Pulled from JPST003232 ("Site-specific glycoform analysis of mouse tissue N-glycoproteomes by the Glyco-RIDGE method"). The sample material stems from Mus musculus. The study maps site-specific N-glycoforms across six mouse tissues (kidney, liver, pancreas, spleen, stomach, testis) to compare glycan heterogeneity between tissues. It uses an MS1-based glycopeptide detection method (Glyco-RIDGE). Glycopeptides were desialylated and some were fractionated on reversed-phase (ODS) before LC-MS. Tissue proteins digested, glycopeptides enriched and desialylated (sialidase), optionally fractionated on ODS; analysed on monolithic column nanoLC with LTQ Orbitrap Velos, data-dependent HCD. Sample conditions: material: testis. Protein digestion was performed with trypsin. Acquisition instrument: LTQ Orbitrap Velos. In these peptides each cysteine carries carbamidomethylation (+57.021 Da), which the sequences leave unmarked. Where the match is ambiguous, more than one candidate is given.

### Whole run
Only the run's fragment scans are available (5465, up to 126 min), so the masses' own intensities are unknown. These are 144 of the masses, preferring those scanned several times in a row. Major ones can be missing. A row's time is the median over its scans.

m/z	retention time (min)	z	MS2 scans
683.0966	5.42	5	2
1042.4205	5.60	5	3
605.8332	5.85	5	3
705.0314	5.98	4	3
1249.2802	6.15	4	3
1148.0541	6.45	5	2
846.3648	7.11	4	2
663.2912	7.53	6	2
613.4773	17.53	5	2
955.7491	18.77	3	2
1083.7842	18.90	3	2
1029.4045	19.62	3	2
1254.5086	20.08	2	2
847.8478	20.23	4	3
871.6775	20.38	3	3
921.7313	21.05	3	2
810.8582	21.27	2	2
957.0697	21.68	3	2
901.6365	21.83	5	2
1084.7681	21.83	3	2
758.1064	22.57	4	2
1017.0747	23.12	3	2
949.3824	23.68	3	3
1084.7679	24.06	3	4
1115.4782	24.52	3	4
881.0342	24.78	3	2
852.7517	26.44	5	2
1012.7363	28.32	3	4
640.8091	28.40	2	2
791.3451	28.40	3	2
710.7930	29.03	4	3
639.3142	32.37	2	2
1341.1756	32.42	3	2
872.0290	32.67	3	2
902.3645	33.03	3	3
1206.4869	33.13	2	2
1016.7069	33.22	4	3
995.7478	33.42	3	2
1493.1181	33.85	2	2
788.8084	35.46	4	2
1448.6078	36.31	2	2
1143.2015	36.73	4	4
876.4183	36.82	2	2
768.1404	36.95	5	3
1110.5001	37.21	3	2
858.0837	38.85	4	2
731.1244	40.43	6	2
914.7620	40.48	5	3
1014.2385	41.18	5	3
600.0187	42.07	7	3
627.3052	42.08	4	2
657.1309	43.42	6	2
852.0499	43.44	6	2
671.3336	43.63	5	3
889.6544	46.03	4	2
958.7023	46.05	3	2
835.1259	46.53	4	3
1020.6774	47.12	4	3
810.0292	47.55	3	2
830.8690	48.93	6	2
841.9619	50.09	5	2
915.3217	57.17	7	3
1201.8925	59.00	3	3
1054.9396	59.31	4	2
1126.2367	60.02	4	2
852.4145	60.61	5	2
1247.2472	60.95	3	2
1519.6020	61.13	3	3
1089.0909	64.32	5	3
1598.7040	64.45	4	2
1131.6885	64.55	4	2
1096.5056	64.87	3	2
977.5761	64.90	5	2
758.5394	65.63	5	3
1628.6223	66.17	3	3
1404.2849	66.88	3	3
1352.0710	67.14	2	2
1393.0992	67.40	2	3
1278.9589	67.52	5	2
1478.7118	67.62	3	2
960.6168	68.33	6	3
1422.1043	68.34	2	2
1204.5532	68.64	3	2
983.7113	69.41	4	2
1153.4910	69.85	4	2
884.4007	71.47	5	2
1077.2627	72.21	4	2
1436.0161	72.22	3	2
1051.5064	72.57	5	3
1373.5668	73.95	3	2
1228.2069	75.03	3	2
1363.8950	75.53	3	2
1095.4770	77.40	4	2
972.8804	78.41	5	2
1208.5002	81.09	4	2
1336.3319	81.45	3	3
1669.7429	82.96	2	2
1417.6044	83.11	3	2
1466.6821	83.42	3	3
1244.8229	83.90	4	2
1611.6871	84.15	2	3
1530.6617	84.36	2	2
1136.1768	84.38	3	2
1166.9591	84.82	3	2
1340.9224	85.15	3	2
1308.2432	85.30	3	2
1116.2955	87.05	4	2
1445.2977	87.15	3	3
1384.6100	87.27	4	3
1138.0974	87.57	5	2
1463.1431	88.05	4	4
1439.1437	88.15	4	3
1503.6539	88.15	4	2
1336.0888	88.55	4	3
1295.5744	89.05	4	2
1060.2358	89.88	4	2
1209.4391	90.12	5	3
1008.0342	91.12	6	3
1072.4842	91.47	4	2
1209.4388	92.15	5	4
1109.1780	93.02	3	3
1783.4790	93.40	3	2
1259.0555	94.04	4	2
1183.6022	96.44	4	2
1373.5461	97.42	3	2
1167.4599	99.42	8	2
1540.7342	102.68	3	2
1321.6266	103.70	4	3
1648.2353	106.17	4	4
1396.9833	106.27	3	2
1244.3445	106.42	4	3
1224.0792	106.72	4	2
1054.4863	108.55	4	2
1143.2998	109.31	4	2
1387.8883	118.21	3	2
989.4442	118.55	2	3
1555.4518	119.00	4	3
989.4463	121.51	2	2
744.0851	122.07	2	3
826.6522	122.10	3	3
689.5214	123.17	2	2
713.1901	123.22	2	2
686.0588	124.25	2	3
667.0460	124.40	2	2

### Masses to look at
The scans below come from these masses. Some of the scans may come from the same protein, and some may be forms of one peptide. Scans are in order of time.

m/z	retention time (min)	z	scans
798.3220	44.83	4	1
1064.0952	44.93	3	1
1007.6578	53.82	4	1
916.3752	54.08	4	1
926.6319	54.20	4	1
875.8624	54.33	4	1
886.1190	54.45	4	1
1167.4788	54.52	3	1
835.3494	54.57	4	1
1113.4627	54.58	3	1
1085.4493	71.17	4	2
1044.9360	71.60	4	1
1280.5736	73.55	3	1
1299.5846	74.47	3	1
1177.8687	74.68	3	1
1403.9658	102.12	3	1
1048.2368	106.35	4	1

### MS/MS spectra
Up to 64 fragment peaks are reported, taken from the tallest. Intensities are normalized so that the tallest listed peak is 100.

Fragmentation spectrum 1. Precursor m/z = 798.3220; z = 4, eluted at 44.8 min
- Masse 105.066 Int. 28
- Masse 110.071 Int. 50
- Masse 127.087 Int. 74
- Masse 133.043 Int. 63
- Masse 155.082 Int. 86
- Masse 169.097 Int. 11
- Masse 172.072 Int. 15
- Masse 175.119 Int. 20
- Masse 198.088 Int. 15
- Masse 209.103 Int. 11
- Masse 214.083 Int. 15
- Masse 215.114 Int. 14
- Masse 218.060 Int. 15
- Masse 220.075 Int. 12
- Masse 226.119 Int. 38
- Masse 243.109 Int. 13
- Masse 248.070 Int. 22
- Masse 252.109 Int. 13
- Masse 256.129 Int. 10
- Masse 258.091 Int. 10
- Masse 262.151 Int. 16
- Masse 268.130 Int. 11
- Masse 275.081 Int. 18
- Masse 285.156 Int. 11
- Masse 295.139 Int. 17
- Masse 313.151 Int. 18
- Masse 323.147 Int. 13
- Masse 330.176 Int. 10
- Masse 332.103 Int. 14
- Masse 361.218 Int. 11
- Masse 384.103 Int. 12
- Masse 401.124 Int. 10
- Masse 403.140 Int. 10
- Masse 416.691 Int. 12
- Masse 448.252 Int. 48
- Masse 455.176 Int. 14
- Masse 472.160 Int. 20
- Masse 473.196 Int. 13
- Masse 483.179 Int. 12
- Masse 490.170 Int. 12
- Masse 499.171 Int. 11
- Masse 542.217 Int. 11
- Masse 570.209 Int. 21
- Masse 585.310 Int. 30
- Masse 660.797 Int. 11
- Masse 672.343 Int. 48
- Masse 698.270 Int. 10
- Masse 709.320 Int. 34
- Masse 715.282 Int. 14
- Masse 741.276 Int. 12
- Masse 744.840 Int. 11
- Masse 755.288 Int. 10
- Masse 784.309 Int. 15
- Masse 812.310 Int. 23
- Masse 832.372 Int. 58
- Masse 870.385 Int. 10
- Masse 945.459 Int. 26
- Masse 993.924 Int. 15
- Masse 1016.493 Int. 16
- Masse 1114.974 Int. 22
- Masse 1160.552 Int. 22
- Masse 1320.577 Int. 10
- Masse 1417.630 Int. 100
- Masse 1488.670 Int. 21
Assignment: GPASCGGGASCGGGASCGGHAPCGSALCSHSVSR
Conf.: secure
Source protein: Tektin-5 (Tekt5, G5E8A8)
Annotated peaks: 175.119 [y1]; 262.151 [y2]; 361.218 [y3]; 448.252 [y4]; 585.310 [y5]; 672.343 [y6]; 832.372 [y7]; 416.691 [y7²⁺]; 945.459 [y8]; 1016.493 [y9]; 1160.552 [y11]; 1320.577 [y12]; 660.797 [y12²⁺]; 1417.630 [y13]; 709.320 [y13²⁺]; 1488.670 [y14]; 744.840 [y14²⁺]; 870.385 [y17²⁺]; 993.924 [y19²⁺]; 1114.974 [y23²⁺]; 155.082 [b2]; 226.119 [b3]; 313.151 [b4]; 715.282 [b9]; 295.139 [b4-H2O]; 455.176 [b5-H2O]; 784.309 [b10-H2O]; 127.087 [a2]; 285.156 [a4]; 169.097 [internal PA]; 172.072 [internal GGG]; 209.103 [internal HA]; 218.060 [internal CG]; 220.075 [internal SC-CO]; 243.109 [internal GGGA]; 248.070 [internal SC]; 252.109 [internal GGH]; 256.129 [internal PAS]; 258.091 [internal PC]; 275.081 [internal CGG]; 323.147 [internal GGHA]; 332.103 [internal CGGG]; 472.160 [internal CSHS]; 110.071 [H immonium]; 133.043 [C(cam) immonium]

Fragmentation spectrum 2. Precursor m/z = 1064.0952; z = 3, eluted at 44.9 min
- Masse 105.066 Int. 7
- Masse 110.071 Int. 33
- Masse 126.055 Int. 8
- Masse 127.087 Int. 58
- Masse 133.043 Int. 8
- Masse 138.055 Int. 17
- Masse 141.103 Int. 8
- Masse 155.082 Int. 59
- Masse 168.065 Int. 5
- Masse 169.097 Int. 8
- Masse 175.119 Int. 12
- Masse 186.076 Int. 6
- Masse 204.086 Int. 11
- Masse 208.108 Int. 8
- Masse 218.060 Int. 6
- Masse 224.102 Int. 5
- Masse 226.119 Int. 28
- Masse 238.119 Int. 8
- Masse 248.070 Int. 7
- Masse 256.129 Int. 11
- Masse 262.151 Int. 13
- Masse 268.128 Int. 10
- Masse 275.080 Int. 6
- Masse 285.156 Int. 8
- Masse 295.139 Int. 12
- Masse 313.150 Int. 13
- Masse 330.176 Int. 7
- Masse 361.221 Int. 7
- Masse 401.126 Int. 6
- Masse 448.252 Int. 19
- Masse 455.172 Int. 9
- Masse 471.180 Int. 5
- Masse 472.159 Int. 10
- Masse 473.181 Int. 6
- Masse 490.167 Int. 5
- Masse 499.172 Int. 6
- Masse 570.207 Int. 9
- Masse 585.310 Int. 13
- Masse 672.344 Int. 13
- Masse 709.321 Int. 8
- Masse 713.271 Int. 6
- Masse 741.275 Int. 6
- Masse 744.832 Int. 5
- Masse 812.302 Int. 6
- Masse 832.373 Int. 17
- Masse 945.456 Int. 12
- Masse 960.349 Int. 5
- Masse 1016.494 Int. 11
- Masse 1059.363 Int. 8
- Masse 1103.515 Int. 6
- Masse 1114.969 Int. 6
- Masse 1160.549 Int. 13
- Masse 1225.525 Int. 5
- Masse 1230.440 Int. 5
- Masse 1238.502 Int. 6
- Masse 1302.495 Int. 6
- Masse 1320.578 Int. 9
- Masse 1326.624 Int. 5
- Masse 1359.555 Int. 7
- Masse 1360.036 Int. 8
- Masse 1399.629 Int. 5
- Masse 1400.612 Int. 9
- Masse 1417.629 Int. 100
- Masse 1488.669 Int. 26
The same neutral mass as scan 1, in a different charge state and at about the same time. Recurring here: that scan's y9, y11, y12, y13, y13²⁺, y14, y14²⁺ and y23²⁺.
Assignment: GPASCGGGASCGGGASCGGHAPCGSALCSHSVSR
Conf.: secure
Source protein: Tektin-5 (Tekt5, G5E8A8)
Annotated peaks: 175.119 [y1]; 262.151 [y2]; 361.221 [y3]; 448.252 [y4]; 585.310 [y5]; 672.344 [y6]; 832.373 [y7]; 945.456 [y8]; 1016.494 [y9]; 1160.549 [y11]; 1320.578 [y12]; 1417.629 [y13]; 709.321 [y13²⁺]; 1488.669 [y14]; 744.832 [y14²⁺]; 1114.969 [y23²⁺]; 1238.502 [y25²⁺]; 1359.555 [y29²⁺]; 155.082 [b2]; 226.119 [b3]; 313.150 [b4]; 473.181 [b5]; 1399.629 [y13-H2O]; 1400.612 [y13-NH3]; 208.108 [b3-H2O]; 295.139 [b4-H2O]; 455.172 [b5-H2O]; 127.087 [a2]; 285.156 [a4]; 141.103 [internal PA-CO]; 169.097 [internal PA]; 218.060 [internal CG]; 238.119 [internal PAS-H2O]; 248.070 [internal SC]; 256.129 [internal PAS]; 275.080 [internal CGG]; 472.159 [internal CSHS]; 110.071 [H immonium]; 133.043 [C(cam) immonium]

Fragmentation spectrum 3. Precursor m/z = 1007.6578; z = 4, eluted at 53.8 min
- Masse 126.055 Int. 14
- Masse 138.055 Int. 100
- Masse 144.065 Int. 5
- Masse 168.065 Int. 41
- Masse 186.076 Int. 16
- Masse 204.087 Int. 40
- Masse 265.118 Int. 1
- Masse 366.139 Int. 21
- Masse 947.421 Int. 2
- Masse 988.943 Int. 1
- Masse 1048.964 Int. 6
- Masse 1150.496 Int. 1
Assignment: none found

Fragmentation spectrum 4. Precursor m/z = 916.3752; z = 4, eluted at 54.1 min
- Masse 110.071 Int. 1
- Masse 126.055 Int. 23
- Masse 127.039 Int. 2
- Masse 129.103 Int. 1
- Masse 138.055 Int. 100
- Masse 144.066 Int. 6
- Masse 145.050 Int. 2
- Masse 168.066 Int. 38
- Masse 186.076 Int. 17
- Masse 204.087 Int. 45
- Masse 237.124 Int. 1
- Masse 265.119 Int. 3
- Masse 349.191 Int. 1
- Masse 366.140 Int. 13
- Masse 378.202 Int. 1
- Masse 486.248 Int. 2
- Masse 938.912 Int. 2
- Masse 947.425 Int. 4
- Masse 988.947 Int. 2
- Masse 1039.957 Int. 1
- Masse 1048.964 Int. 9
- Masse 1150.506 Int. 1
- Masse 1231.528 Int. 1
Assignment: TYLFGHEENSTEHAMK with an N-glycan of about 1769 Da, composition not settled
Conf.: probable
Source protein: Zona pellucida sperm-binding protein 3 receptor (Zp3r, Q60736)
Annotated peaks: 349.191 [y3]; 486.248 [y4]; 265.119 [b2]; 378.202 [b3]; 129.103 [y1-H2O]; 237.124 [a2]; 138.055 [oxonium HexNAc fragment]; 144.066 [oxonium HexNAc fragment]; 168.066 [oxonium HexNAc-2H2O]; 186.076 [oxonium HexNAc-H2O]; 204.087 [oxonium HexNAc]; 366.140 [oxonium HexHexNAc]; 947.425 [Y0²⁺]; 1048.964 [Y1²⁺]; 1150.506 [Y2²⁺]; 1231.528 [Y3²⁺]; 110.071 [H immonium]

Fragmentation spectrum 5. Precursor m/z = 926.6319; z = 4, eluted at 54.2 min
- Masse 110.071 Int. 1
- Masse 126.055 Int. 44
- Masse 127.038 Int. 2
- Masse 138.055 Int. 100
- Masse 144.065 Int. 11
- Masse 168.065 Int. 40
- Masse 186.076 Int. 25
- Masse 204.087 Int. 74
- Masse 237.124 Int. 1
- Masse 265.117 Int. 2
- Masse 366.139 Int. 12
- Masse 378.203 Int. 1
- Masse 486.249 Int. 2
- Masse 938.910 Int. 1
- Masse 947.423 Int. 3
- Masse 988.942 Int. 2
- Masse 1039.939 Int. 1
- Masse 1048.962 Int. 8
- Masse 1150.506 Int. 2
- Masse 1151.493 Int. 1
Assignment: TYLFGHEENSTEHAMK with an N-glycan of about 1810 Da, composition not settled
Conf.: probable
Source protein: Zona pellucida sperm-binding protein 3 receptor (Zp3r, Q60736)
Annotated peaks: 486.249 [y4]; 265.117 [b2]; 378.203 [b3]; 237.124 [a2]; 138.055 [oxonium HexNAc fragment]; 144.065 [oxonium HexNAc fragment]; 168.065 [oxonium HexNAc-2H2O]; 186.076 [oxonium HexNAc-H2O]; 204.087 [oxonium HexNAc]; 366.139 [oxonium HexHexNAc]; 947.423 [Y0²⁺]; 1048.962 [Y1²⁺]; 1150.506 [Y2²⁺]; 110.071 [H immonium]

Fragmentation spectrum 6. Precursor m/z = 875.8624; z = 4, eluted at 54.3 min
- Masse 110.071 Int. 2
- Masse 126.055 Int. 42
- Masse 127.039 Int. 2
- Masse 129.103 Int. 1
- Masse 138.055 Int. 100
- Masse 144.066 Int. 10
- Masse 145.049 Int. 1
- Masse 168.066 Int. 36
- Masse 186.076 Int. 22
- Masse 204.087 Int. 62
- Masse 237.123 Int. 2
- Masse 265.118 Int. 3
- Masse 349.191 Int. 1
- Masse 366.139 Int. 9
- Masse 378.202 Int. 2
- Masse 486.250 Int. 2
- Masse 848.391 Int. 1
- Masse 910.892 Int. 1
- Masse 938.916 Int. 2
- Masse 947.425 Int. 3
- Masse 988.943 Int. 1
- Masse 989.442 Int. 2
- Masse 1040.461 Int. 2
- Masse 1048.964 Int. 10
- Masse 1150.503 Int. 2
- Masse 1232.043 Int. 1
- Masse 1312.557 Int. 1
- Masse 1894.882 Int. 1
Assignment: TYLFGHEENSTEHAMK plus an N-glycan near 1607 Da; its composition is open
Conf.: probable
Source protein: Zona pellucida sperm-binding protein 3 receptor (Zp3r, Q60736)
Annotated peaks: 349.191 [y3]; 486.250 [y4]; 1312.557 [y11]; 265.118 [b2]; 378.202 [b3]; 848.391 [b7]; 129.103 [y1-H2O]; 237.123 [a2]; 138.055 [oxonium HexNAc fragment]; 144.066 [oxonium HexNAc fragment]; 168.066 [oxonium HexNAc-2H2O]; 186.076 [oxonium HexNAc-H2O]; 204.087 [oxonium HexNAc]; 366.139 [oxonium HexHexNAc]; 947.425 [Y0²⁺]; 1048.964 [Y1²⁺]; 1150.503 [Y2²⁺]; 110.071 [H immonium]

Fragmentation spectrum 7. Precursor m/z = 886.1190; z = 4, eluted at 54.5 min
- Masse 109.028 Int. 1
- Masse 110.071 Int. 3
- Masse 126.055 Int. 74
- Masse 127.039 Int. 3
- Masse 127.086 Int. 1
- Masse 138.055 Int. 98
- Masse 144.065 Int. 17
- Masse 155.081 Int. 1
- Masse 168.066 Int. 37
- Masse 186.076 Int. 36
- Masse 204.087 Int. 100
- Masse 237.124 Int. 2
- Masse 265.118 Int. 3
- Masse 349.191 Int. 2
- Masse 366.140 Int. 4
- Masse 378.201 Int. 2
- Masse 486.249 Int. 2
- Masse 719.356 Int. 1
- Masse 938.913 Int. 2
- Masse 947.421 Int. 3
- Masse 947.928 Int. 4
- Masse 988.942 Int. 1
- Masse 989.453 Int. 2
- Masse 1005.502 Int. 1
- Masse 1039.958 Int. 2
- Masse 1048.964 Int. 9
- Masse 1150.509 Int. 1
Assignment: TYLFGHEENSTEHAMK carrying about 1648 Da of N-glycan of unsettled composition
Conf.: probable
Source protein: Zona pellucida sperm-binding protein 3 receptor (Zp3r, Q60736)
Annotated peaks: 349.191 [y3]; 486.249 [y4]; 265.118 [b2]; 378.201 [b3]; 719.356 [b6]; 237.124 [a2]; 138.055 [oxonium HexNAc fragment]; 144.065 [oxonium HexNAc fragment]; 168.066 [oxonium HexNAc-2H2O]; 186.076 [oxonium HexNAc-H2O]; 204.087 [oxonium HexNAc]; 366.140 [oxonium HexHexNAc]; 947.421 [Y0²⁺]; 1048.964 [Y1²⁺]; 1150.509 [Y2²⁺]; 110.071 [H immonium]; 947.928 [Y0²⁺ M+1]

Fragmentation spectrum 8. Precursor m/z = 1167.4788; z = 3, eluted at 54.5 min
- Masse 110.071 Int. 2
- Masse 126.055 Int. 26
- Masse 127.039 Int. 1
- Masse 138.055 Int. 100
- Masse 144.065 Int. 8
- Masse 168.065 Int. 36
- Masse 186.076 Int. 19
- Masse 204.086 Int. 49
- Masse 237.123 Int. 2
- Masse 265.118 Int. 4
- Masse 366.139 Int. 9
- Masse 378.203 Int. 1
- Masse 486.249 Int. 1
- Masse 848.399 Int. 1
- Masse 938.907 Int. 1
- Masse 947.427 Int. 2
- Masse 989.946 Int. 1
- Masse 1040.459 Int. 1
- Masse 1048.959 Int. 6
Assignment: TYLFGHEENSTEHAMK with an N-glycan of about 1607 Da, composition not settled
Conf.: probable
Source protein: Zona pellucida sperm-binding protein 3 receptor (Zp3r, Q60736)
Annotated peaks: 486.249 [y4]; 265.118 [b2]; 378.203 [b3]; 848.399 [b7]; 237.123 [a2]; 138.055 [oxonium HexNAc fragment]; 144.065 [oxonium HexNAc fragment]; 168.065 [oxonium HexNAc-2H2O]; 186.076 [oxonium HexNAc-H2O]; 204.086 [oxonium HexNAc]; 366.139 [oxonium HexHexNAc]; 947.427 [Y0²⁺]; 1048.959 [Y1²⁺]; 110.071 [H immonium]

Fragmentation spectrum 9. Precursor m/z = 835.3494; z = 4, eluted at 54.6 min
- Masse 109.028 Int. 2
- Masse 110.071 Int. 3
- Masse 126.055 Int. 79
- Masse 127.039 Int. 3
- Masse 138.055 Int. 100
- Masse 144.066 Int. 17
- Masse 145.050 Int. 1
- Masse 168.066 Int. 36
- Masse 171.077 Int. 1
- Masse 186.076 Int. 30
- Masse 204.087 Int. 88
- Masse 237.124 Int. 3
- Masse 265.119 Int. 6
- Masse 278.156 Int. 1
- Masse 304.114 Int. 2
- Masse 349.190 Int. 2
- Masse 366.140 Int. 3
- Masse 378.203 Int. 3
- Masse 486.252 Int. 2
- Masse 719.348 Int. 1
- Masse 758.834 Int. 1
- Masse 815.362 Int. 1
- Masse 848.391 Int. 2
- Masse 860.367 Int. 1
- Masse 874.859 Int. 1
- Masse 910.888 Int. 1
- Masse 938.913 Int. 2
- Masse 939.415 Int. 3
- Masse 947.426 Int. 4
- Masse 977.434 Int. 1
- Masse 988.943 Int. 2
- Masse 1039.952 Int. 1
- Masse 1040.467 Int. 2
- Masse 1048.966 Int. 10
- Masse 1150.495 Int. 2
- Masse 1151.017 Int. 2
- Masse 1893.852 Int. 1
Assignment: TYLFGHEENSTEHAMK, glycosylated (about 1445 Da of glycan, composition uncertain)
Conf.: probable
Source protein: Zona pellucida sperm-binding protein 3 receptor (Zp3r, Q60736)
Annotated peaks: 278.156 [y2]; 349.190 [y3]; 486.252 [y4]; 758.834 [y13²⁺]; 815.362 [y14²⁺]; 265.119 [b2]; 378.203 [b3]; 719.348 [b6]; 848.391 [b7]; 977.434 [b8]; 237.124 [a2]; 138.055 [oxonium HexNAc fragment]; 144.066 [oxonium HexNAc fragment]; 168.066 [oxonium HexNAc-2H2O]; 186.076 [oxonium HexNAc-H2O]; 204.087 [oxonium HexNAc]; 366.140 [oxonium HexHexNAc]; 947.426 [Y0²⁺]; 1048.966 [Y1²⁺]; 1150.495 [Y2²⁺]; 1893.852 [Y0]; 110.071 [H immonium]

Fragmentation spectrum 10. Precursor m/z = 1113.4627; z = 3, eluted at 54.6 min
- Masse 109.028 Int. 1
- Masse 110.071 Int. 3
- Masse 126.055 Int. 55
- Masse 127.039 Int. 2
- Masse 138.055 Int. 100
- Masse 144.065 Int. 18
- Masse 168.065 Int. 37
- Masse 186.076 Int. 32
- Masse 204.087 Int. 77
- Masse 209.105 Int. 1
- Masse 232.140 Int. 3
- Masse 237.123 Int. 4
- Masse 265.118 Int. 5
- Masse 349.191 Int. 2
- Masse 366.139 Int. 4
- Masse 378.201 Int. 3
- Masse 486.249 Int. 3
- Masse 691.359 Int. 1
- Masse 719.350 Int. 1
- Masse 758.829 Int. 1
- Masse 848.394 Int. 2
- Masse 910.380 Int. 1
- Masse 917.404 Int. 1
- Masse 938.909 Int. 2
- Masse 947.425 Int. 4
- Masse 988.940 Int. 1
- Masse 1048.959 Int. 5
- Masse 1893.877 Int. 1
Assignment: TYLFGHEENSTEHAMK plus an N-glycan near 1445 Da; its composition is open
Conf.: probable
Source protein: Zona pellucida sperm-binding protein 3 receptor (Zp3r, Q60736)
Annotated peaks: 349.191 [y3]; 486.249 [y4]; 758.829 [y13²⁺]; 265.118 [b2]; 378.201 [b3]; 719.350 [b6]; 848.394 [b7]; 237.123 [a2]; 691.359 [a6]; 138.055 [oxonium HexNAc fragment]; 144.065 [oxonium HexNAc fragment]; 168.065 [oxonium HexNAc-2H2O]; 186.076 [oxonium HexNAc-H2O]; 204.087 [oxonium HexNAc]; 366.139 [oxonium HexHexNAc]; 947.425 [Y0²⁺]; 1048.959 [Y1²⁺]; 209.105 [internal HA]; 110.071 [H immonium]

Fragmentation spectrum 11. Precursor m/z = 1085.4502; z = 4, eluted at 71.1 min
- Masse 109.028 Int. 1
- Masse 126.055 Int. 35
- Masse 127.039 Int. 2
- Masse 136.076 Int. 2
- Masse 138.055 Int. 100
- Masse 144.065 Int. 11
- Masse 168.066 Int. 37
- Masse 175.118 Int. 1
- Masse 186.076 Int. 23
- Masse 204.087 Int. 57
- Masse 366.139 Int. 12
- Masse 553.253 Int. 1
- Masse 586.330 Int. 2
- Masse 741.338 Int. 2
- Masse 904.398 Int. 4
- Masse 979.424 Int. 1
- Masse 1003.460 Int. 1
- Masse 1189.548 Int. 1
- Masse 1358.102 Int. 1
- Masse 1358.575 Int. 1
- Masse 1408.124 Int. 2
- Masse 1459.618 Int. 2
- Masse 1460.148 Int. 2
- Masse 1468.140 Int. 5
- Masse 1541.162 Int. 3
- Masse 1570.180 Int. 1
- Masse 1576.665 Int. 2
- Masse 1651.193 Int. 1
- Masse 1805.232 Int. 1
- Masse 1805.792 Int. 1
Assignment: RVNSSHLSCDENGSWVYSTFCAR, carrying an N-glycan of composition HexNAc4Hex4Fuc1 (+1606.587 Da) at an undetermined site
Conf.: probable
Source protein: Zona pellucida sperm-binding protein 3 receptor (Zp3r, Q60736)
Annotated peaks: 175.118 [y1]; 553.253 [y4]; 741.338 [y6]; 904.398 [y7]; 1003.460 [y8]; 1189.548 [y9]; 1576.665 [y13]; 138.055 [oxonium HexNAc fragment]; 144.065 [oxonium HexNAc fragment]; 168.066 [oxonium HexNAc-2H2O]; 186.076 [oxonium HexNAc-H2O]; 204.087 [oxonium HexNAc]; 366.139 [oxonium HexHexNAc]; 1468.140 [Y1²⁺]; 1541.162 [Y1+Fuc²⁺]; 136.076 [Y immonium]

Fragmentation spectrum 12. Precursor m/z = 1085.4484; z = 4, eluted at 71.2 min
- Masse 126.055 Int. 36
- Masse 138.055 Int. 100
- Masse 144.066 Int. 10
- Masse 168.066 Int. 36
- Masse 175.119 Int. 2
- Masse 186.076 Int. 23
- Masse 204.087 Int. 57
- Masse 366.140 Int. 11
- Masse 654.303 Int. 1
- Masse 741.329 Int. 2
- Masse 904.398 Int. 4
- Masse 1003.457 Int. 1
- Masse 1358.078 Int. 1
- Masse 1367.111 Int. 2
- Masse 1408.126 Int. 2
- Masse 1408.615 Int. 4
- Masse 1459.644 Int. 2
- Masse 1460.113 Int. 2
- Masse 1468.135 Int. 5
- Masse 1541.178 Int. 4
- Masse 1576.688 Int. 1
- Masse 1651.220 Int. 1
Assignment: RVNSSHLSCDENGSWVYSTFCAR with an N-glycan of composition HexNAc4Hex4Fuc1 (+1606.587 Da) (unlocalised)
Conf.: probable
Source protein: Zona pellucida sperm-binding protein 3 receptor (Zp3r, Q60736)
Annotated peaks: 175.119 [y1]; 654.303 [y5]; 741.329 [y6]; 904.398 [y7]; 1576.688 [y13]; 138.055 [oxonium HexNAc fragment]; 144.066 [oxonium HexNAc fragment]; 168.066 [oxonium HexNAc-2H2O]; 186.076 [oxonium HexNAc-H2O]; 204.087 [oxonium HexNAc]; 366.140 [oxonium HexHexNAc]; 1468.135 [Y1²⁺]; 1541.178 [Y1+Fuc²⁺]

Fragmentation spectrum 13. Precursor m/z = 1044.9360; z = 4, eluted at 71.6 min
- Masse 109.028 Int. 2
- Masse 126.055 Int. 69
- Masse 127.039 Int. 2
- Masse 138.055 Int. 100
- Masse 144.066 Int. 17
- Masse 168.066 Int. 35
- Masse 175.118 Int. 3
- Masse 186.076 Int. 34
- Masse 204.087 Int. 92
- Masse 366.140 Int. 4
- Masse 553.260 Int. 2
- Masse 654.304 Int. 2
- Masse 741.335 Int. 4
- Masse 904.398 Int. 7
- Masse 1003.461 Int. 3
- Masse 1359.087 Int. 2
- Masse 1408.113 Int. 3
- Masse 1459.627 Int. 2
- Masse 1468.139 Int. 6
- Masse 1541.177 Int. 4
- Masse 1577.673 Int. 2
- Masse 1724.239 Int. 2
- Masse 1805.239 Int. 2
Assignment: RVNSSHLSCDENGSWVYSTFCAR plus an N-glycan of composition HexNAc4Hex3Fuc1 (+1444.534 Da), site not determined
Conf.: probable
Source protein: Zona pellucida sperm-binding protein 3 receptor (Zp3r, Q60736)
Annotated peaks: 175.118 [y1]; 553.260 [y4]; 654.304 [y5]; 741.335 [y6]; 904.398 [y7]; 1003.461 [y8]; 138.055 [oxonium HexNAc fragment]; 144.066 [oxonium HexNAc fragment]; 168.066 [oxonium HexNAc-2H2O]; 186.076 [oxonium HexNAc-H2O]; 204.087 [oxonium HexNAc]; 366.140 [oxonium HexHexNAc]; 1468.139 [Y1²⁺]; 1541.177 [Y1+Fuc²⁺]

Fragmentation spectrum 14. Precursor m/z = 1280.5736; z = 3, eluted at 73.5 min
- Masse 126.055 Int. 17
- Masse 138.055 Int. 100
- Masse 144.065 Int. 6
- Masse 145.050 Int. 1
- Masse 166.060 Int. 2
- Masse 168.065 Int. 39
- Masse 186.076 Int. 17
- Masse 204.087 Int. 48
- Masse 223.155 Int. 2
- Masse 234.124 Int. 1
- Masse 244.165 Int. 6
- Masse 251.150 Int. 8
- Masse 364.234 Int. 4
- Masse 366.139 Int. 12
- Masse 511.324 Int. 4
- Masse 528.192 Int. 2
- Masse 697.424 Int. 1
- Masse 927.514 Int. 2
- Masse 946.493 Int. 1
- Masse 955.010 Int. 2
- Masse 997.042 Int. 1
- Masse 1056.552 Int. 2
Assignment: LHINYNNLTESVGPLPK with an N-glycan of about 1931 Da, composition not settled
Conf.: probable
Source protein: Lumican (Lum, P51885)
Annotated peaks: 244.165 [y2]; 511.324 [y5]; 697.424 [y7]; 927.514 [y9]; 251.150 [b2]; 364.234 [b3]; 223.155 [a2]; 138.055 [oxonium HexNAc fragment]; 144.065 [oxonium HexNAc fragment]; 168.065 [oxonium HexNAc-2H2O]; 186.076 [oxonium HexNAc-H2O]; 204.087 [oxonium HexNAc]; 366.139 [oxonium HexHexNAc]; 528.192 [oxonium Hex2HexNAc]; 955.010 [Y0²⁺]; 1056.552 [Y1²⁺]

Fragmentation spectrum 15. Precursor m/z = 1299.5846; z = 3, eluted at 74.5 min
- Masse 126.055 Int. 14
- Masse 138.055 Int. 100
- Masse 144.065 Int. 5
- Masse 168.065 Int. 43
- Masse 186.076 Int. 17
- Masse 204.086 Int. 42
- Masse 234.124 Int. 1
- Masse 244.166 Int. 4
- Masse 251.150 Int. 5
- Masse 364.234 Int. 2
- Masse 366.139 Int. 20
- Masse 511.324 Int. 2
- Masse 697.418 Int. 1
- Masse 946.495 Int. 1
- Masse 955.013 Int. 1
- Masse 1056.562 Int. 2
Assignment: unassigned

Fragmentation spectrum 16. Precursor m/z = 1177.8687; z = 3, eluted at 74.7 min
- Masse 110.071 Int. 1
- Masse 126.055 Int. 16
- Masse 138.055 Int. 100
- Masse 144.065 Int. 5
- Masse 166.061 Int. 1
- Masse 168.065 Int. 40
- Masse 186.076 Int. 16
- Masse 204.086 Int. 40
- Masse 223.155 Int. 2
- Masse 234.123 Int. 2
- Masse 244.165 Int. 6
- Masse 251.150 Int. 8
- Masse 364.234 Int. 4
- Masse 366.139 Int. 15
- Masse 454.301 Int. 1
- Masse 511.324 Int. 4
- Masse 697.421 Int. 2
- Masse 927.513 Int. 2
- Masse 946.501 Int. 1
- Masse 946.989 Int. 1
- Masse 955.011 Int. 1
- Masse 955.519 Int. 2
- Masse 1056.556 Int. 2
Assignment: LHINYNN(HexNAc4Hex5)LTESVGPLPK
Conf.: probable
Source protein: Lumican (Lum, P51885)
Annotated peaks: 244.165 [y2]; 454.301 [y4]; 511.324 [y5]; 697.421 [y7]; 927.513 [y9]; 251.150 [b2]; 364.234 [b3]; 223.155 [a2]; 138.055 [oxonium HexNAc fragment]; 144.065 [oxonium HexNAc fragment]; 168.065 [oxonium HexNAc-2H2O]; 186.076 [oxonium HexNAc-H2O]; 204.086 [oxonium HexNAc]; 366.139 [oxonium HexHexNAc]; 955.011 [Y0²⁺]; 1056.556 [Y1²⁺]; 110.071 [H immonium]; 955.519 [Y0²⁺ M+1]

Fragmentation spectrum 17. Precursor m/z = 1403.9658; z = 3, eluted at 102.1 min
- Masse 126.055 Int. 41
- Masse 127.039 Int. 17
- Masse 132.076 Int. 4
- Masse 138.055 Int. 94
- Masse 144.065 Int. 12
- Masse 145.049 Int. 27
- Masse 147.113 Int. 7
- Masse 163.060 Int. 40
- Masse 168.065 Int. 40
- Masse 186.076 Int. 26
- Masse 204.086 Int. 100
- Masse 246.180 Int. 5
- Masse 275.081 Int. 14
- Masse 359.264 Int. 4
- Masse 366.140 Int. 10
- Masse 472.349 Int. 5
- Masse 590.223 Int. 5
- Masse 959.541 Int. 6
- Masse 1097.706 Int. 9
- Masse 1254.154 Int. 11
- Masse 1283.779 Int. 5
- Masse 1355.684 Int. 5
Assignment: N(HexNAc2Hex8)CSIDWATYIADERNLLLLVK
Conf.: probable
Source protein: Cation channel sperm-associated auxiliary subunit gamma 2 (Catsperg2, C6KI89)
Annotated peaks: 147.113 [y1]; 246.180 [y2]; 359.264 [y3]; 472.349 [y4]; 1097.706 [y9]; 1283.779 [y11]; 959.541 [y16²⁺]; 275.081 [b2]; 590.223 [b5]; 138.055 [oxonium HexNAc fragment]; 144.065 [oxonium HexNAc fragment]; 168.065 [oxonium HexNAc-2H2O]; 186.076 [oxonium HexNAc-H2O]; 204.086 [oxonium HexNAc]; 366.140 [oxonium HexHexNAc]; 1254.154 [Y0²⁺]; 1355.684 [Y1²⁺]

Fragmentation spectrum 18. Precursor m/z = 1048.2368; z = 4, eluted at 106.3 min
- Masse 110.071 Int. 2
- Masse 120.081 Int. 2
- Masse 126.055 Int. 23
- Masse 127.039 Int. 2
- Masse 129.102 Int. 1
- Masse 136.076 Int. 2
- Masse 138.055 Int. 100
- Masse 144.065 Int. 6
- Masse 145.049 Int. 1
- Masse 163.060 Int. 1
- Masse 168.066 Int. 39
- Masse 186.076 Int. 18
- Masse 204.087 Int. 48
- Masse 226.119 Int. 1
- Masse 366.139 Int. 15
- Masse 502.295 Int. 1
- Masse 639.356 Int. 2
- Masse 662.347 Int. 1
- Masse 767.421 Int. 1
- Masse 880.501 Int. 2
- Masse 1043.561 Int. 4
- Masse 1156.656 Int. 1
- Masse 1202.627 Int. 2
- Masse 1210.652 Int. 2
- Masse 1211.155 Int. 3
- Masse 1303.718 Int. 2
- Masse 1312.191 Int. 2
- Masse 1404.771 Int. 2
Assignment: LGSFDGLVNLTFIYLQHNQLK, glycosylated (about 1769 Da of glycan, composition uncertain), taking the precursor as the M+1 isotope peak
Conf.: probable
Source protein: Lumican (Lum, P51885)
Annotated peaks: 502.295 [y4]; 639.356 [y5]; 767.421 [y6]; 880.501 [y7]; 1043.561 [y8]; 1156.656 [y9]; 1303.718 [y10]; 1404.771 [y11]; 129.102 [y1-H2O]; 138.055 [oxonium HexNAc fragment]; 144.065 [oxonium HexNAc fragment]; 168.066 [oxonium HexNAc-2H2O]; 186.076 [oxonium HexNAc-H2O]; 204.087 [oxonium HexNAc]; 366.139 [oxonium HexHexNAc]; 1210.652 [Y0²⁺]; 1312.191 [Y1²⁺]; 110.071 [H immonium]; 120.081 [F immonium]; 136.076 [Y immonium]; 1211.155 [Y0²⁺ M+1]

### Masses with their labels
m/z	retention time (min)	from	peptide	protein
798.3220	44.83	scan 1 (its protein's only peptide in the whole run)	GPASCGGGASCGGGASCGGHAPCGSALCSHSVSR	Tekt5 (rests on one peptide)
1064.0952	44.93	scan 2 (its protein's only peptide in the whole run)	GPASCGGGASCGGGASCGGHAPCGSALCSHSVSR	Tekt5 (rests on one peptide)
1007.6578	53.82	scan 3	unlabelled	-
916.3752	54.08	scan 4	TYLFGHEENSTEHAMK carrying about 1769 Da of N-glycan of unsettled composition	Zp3r
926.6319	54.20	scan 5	TYLFGHEENSTEHAMK with an N-glycan of about 1810 Da, composition not settled	Zp3r
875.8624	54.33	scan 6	TYLFGHEENSTEHAMK, glycosylated (about 1607 Da of glycan, composition uncertain)	Zp3r
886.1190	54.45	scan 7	TYLFGHEENSTEHAMK plus an N-glycan near 1648 Da; its composition is open	Zp3r
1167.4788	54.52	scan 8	TYLFGHEENSTEHAMK, glycosylated (about 1607 Da of glycan, composition uncertain)	Zp3r
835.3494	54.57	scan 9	TYLFGHEENSTEHAMK carrying about 1445 Da of N-glycan of unsettled composition	Zp3r
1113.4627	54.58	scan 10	TYLFGHEENSTEHAMK carrying about 1445 Da of N-glycan of unsettled composition	Zp3r
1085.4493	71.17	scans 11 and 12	RVNSSHLSCDENGSWVYSTFCAR and an N-glycan of composition HexNAc4Hex4Fuc1 (+1606.587 Da), position not fixed by the fragments	Zp3r
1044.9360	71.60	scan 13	RVNSSHLSCDENGSWVYSTFCAR with an N-glycan of composition HexNAc4Hex3Fuc1 (+1444.534 Da) (unlocalised)	Zp3r
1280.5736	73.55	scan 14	LHINYNNLTESVGPLPK carrying about 1931 Da of N-glycan of unsettled composition	Lum
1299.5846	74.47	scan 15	unlabelled	-
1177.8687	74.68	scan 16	LHINYNN(HexNAc4Hex5)LTESVGPLPK	Lum
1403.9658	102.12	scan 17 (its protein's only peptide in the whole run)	N(HexNAc2Hex8)CSIDWATYIADERNLLLLVK	Catsperg2 (rests on one peptide)
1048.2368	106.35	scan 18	LGSFDGLVNLTFIYLQHNQLK, glycosylated (about 1769 Da of glycan, composition uncertain), taking the precursor as the M+1 isotope peak	Lum

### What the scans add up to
- Scans 4, 5, 6, 7, 8, 9, 10, 11, 12 and 13: 2 peptides of Zona pellucida sperm-binding protein 3 receptor (Zp3r, Q60736). These scans cover residues 71-93 and 438-453 of its 579 residues.
- Scans 14, 16 and 18: 2 peptides of Lumican (Lum, P51885). These scans cover residues 121-137 and 152-172 of its 338 residues.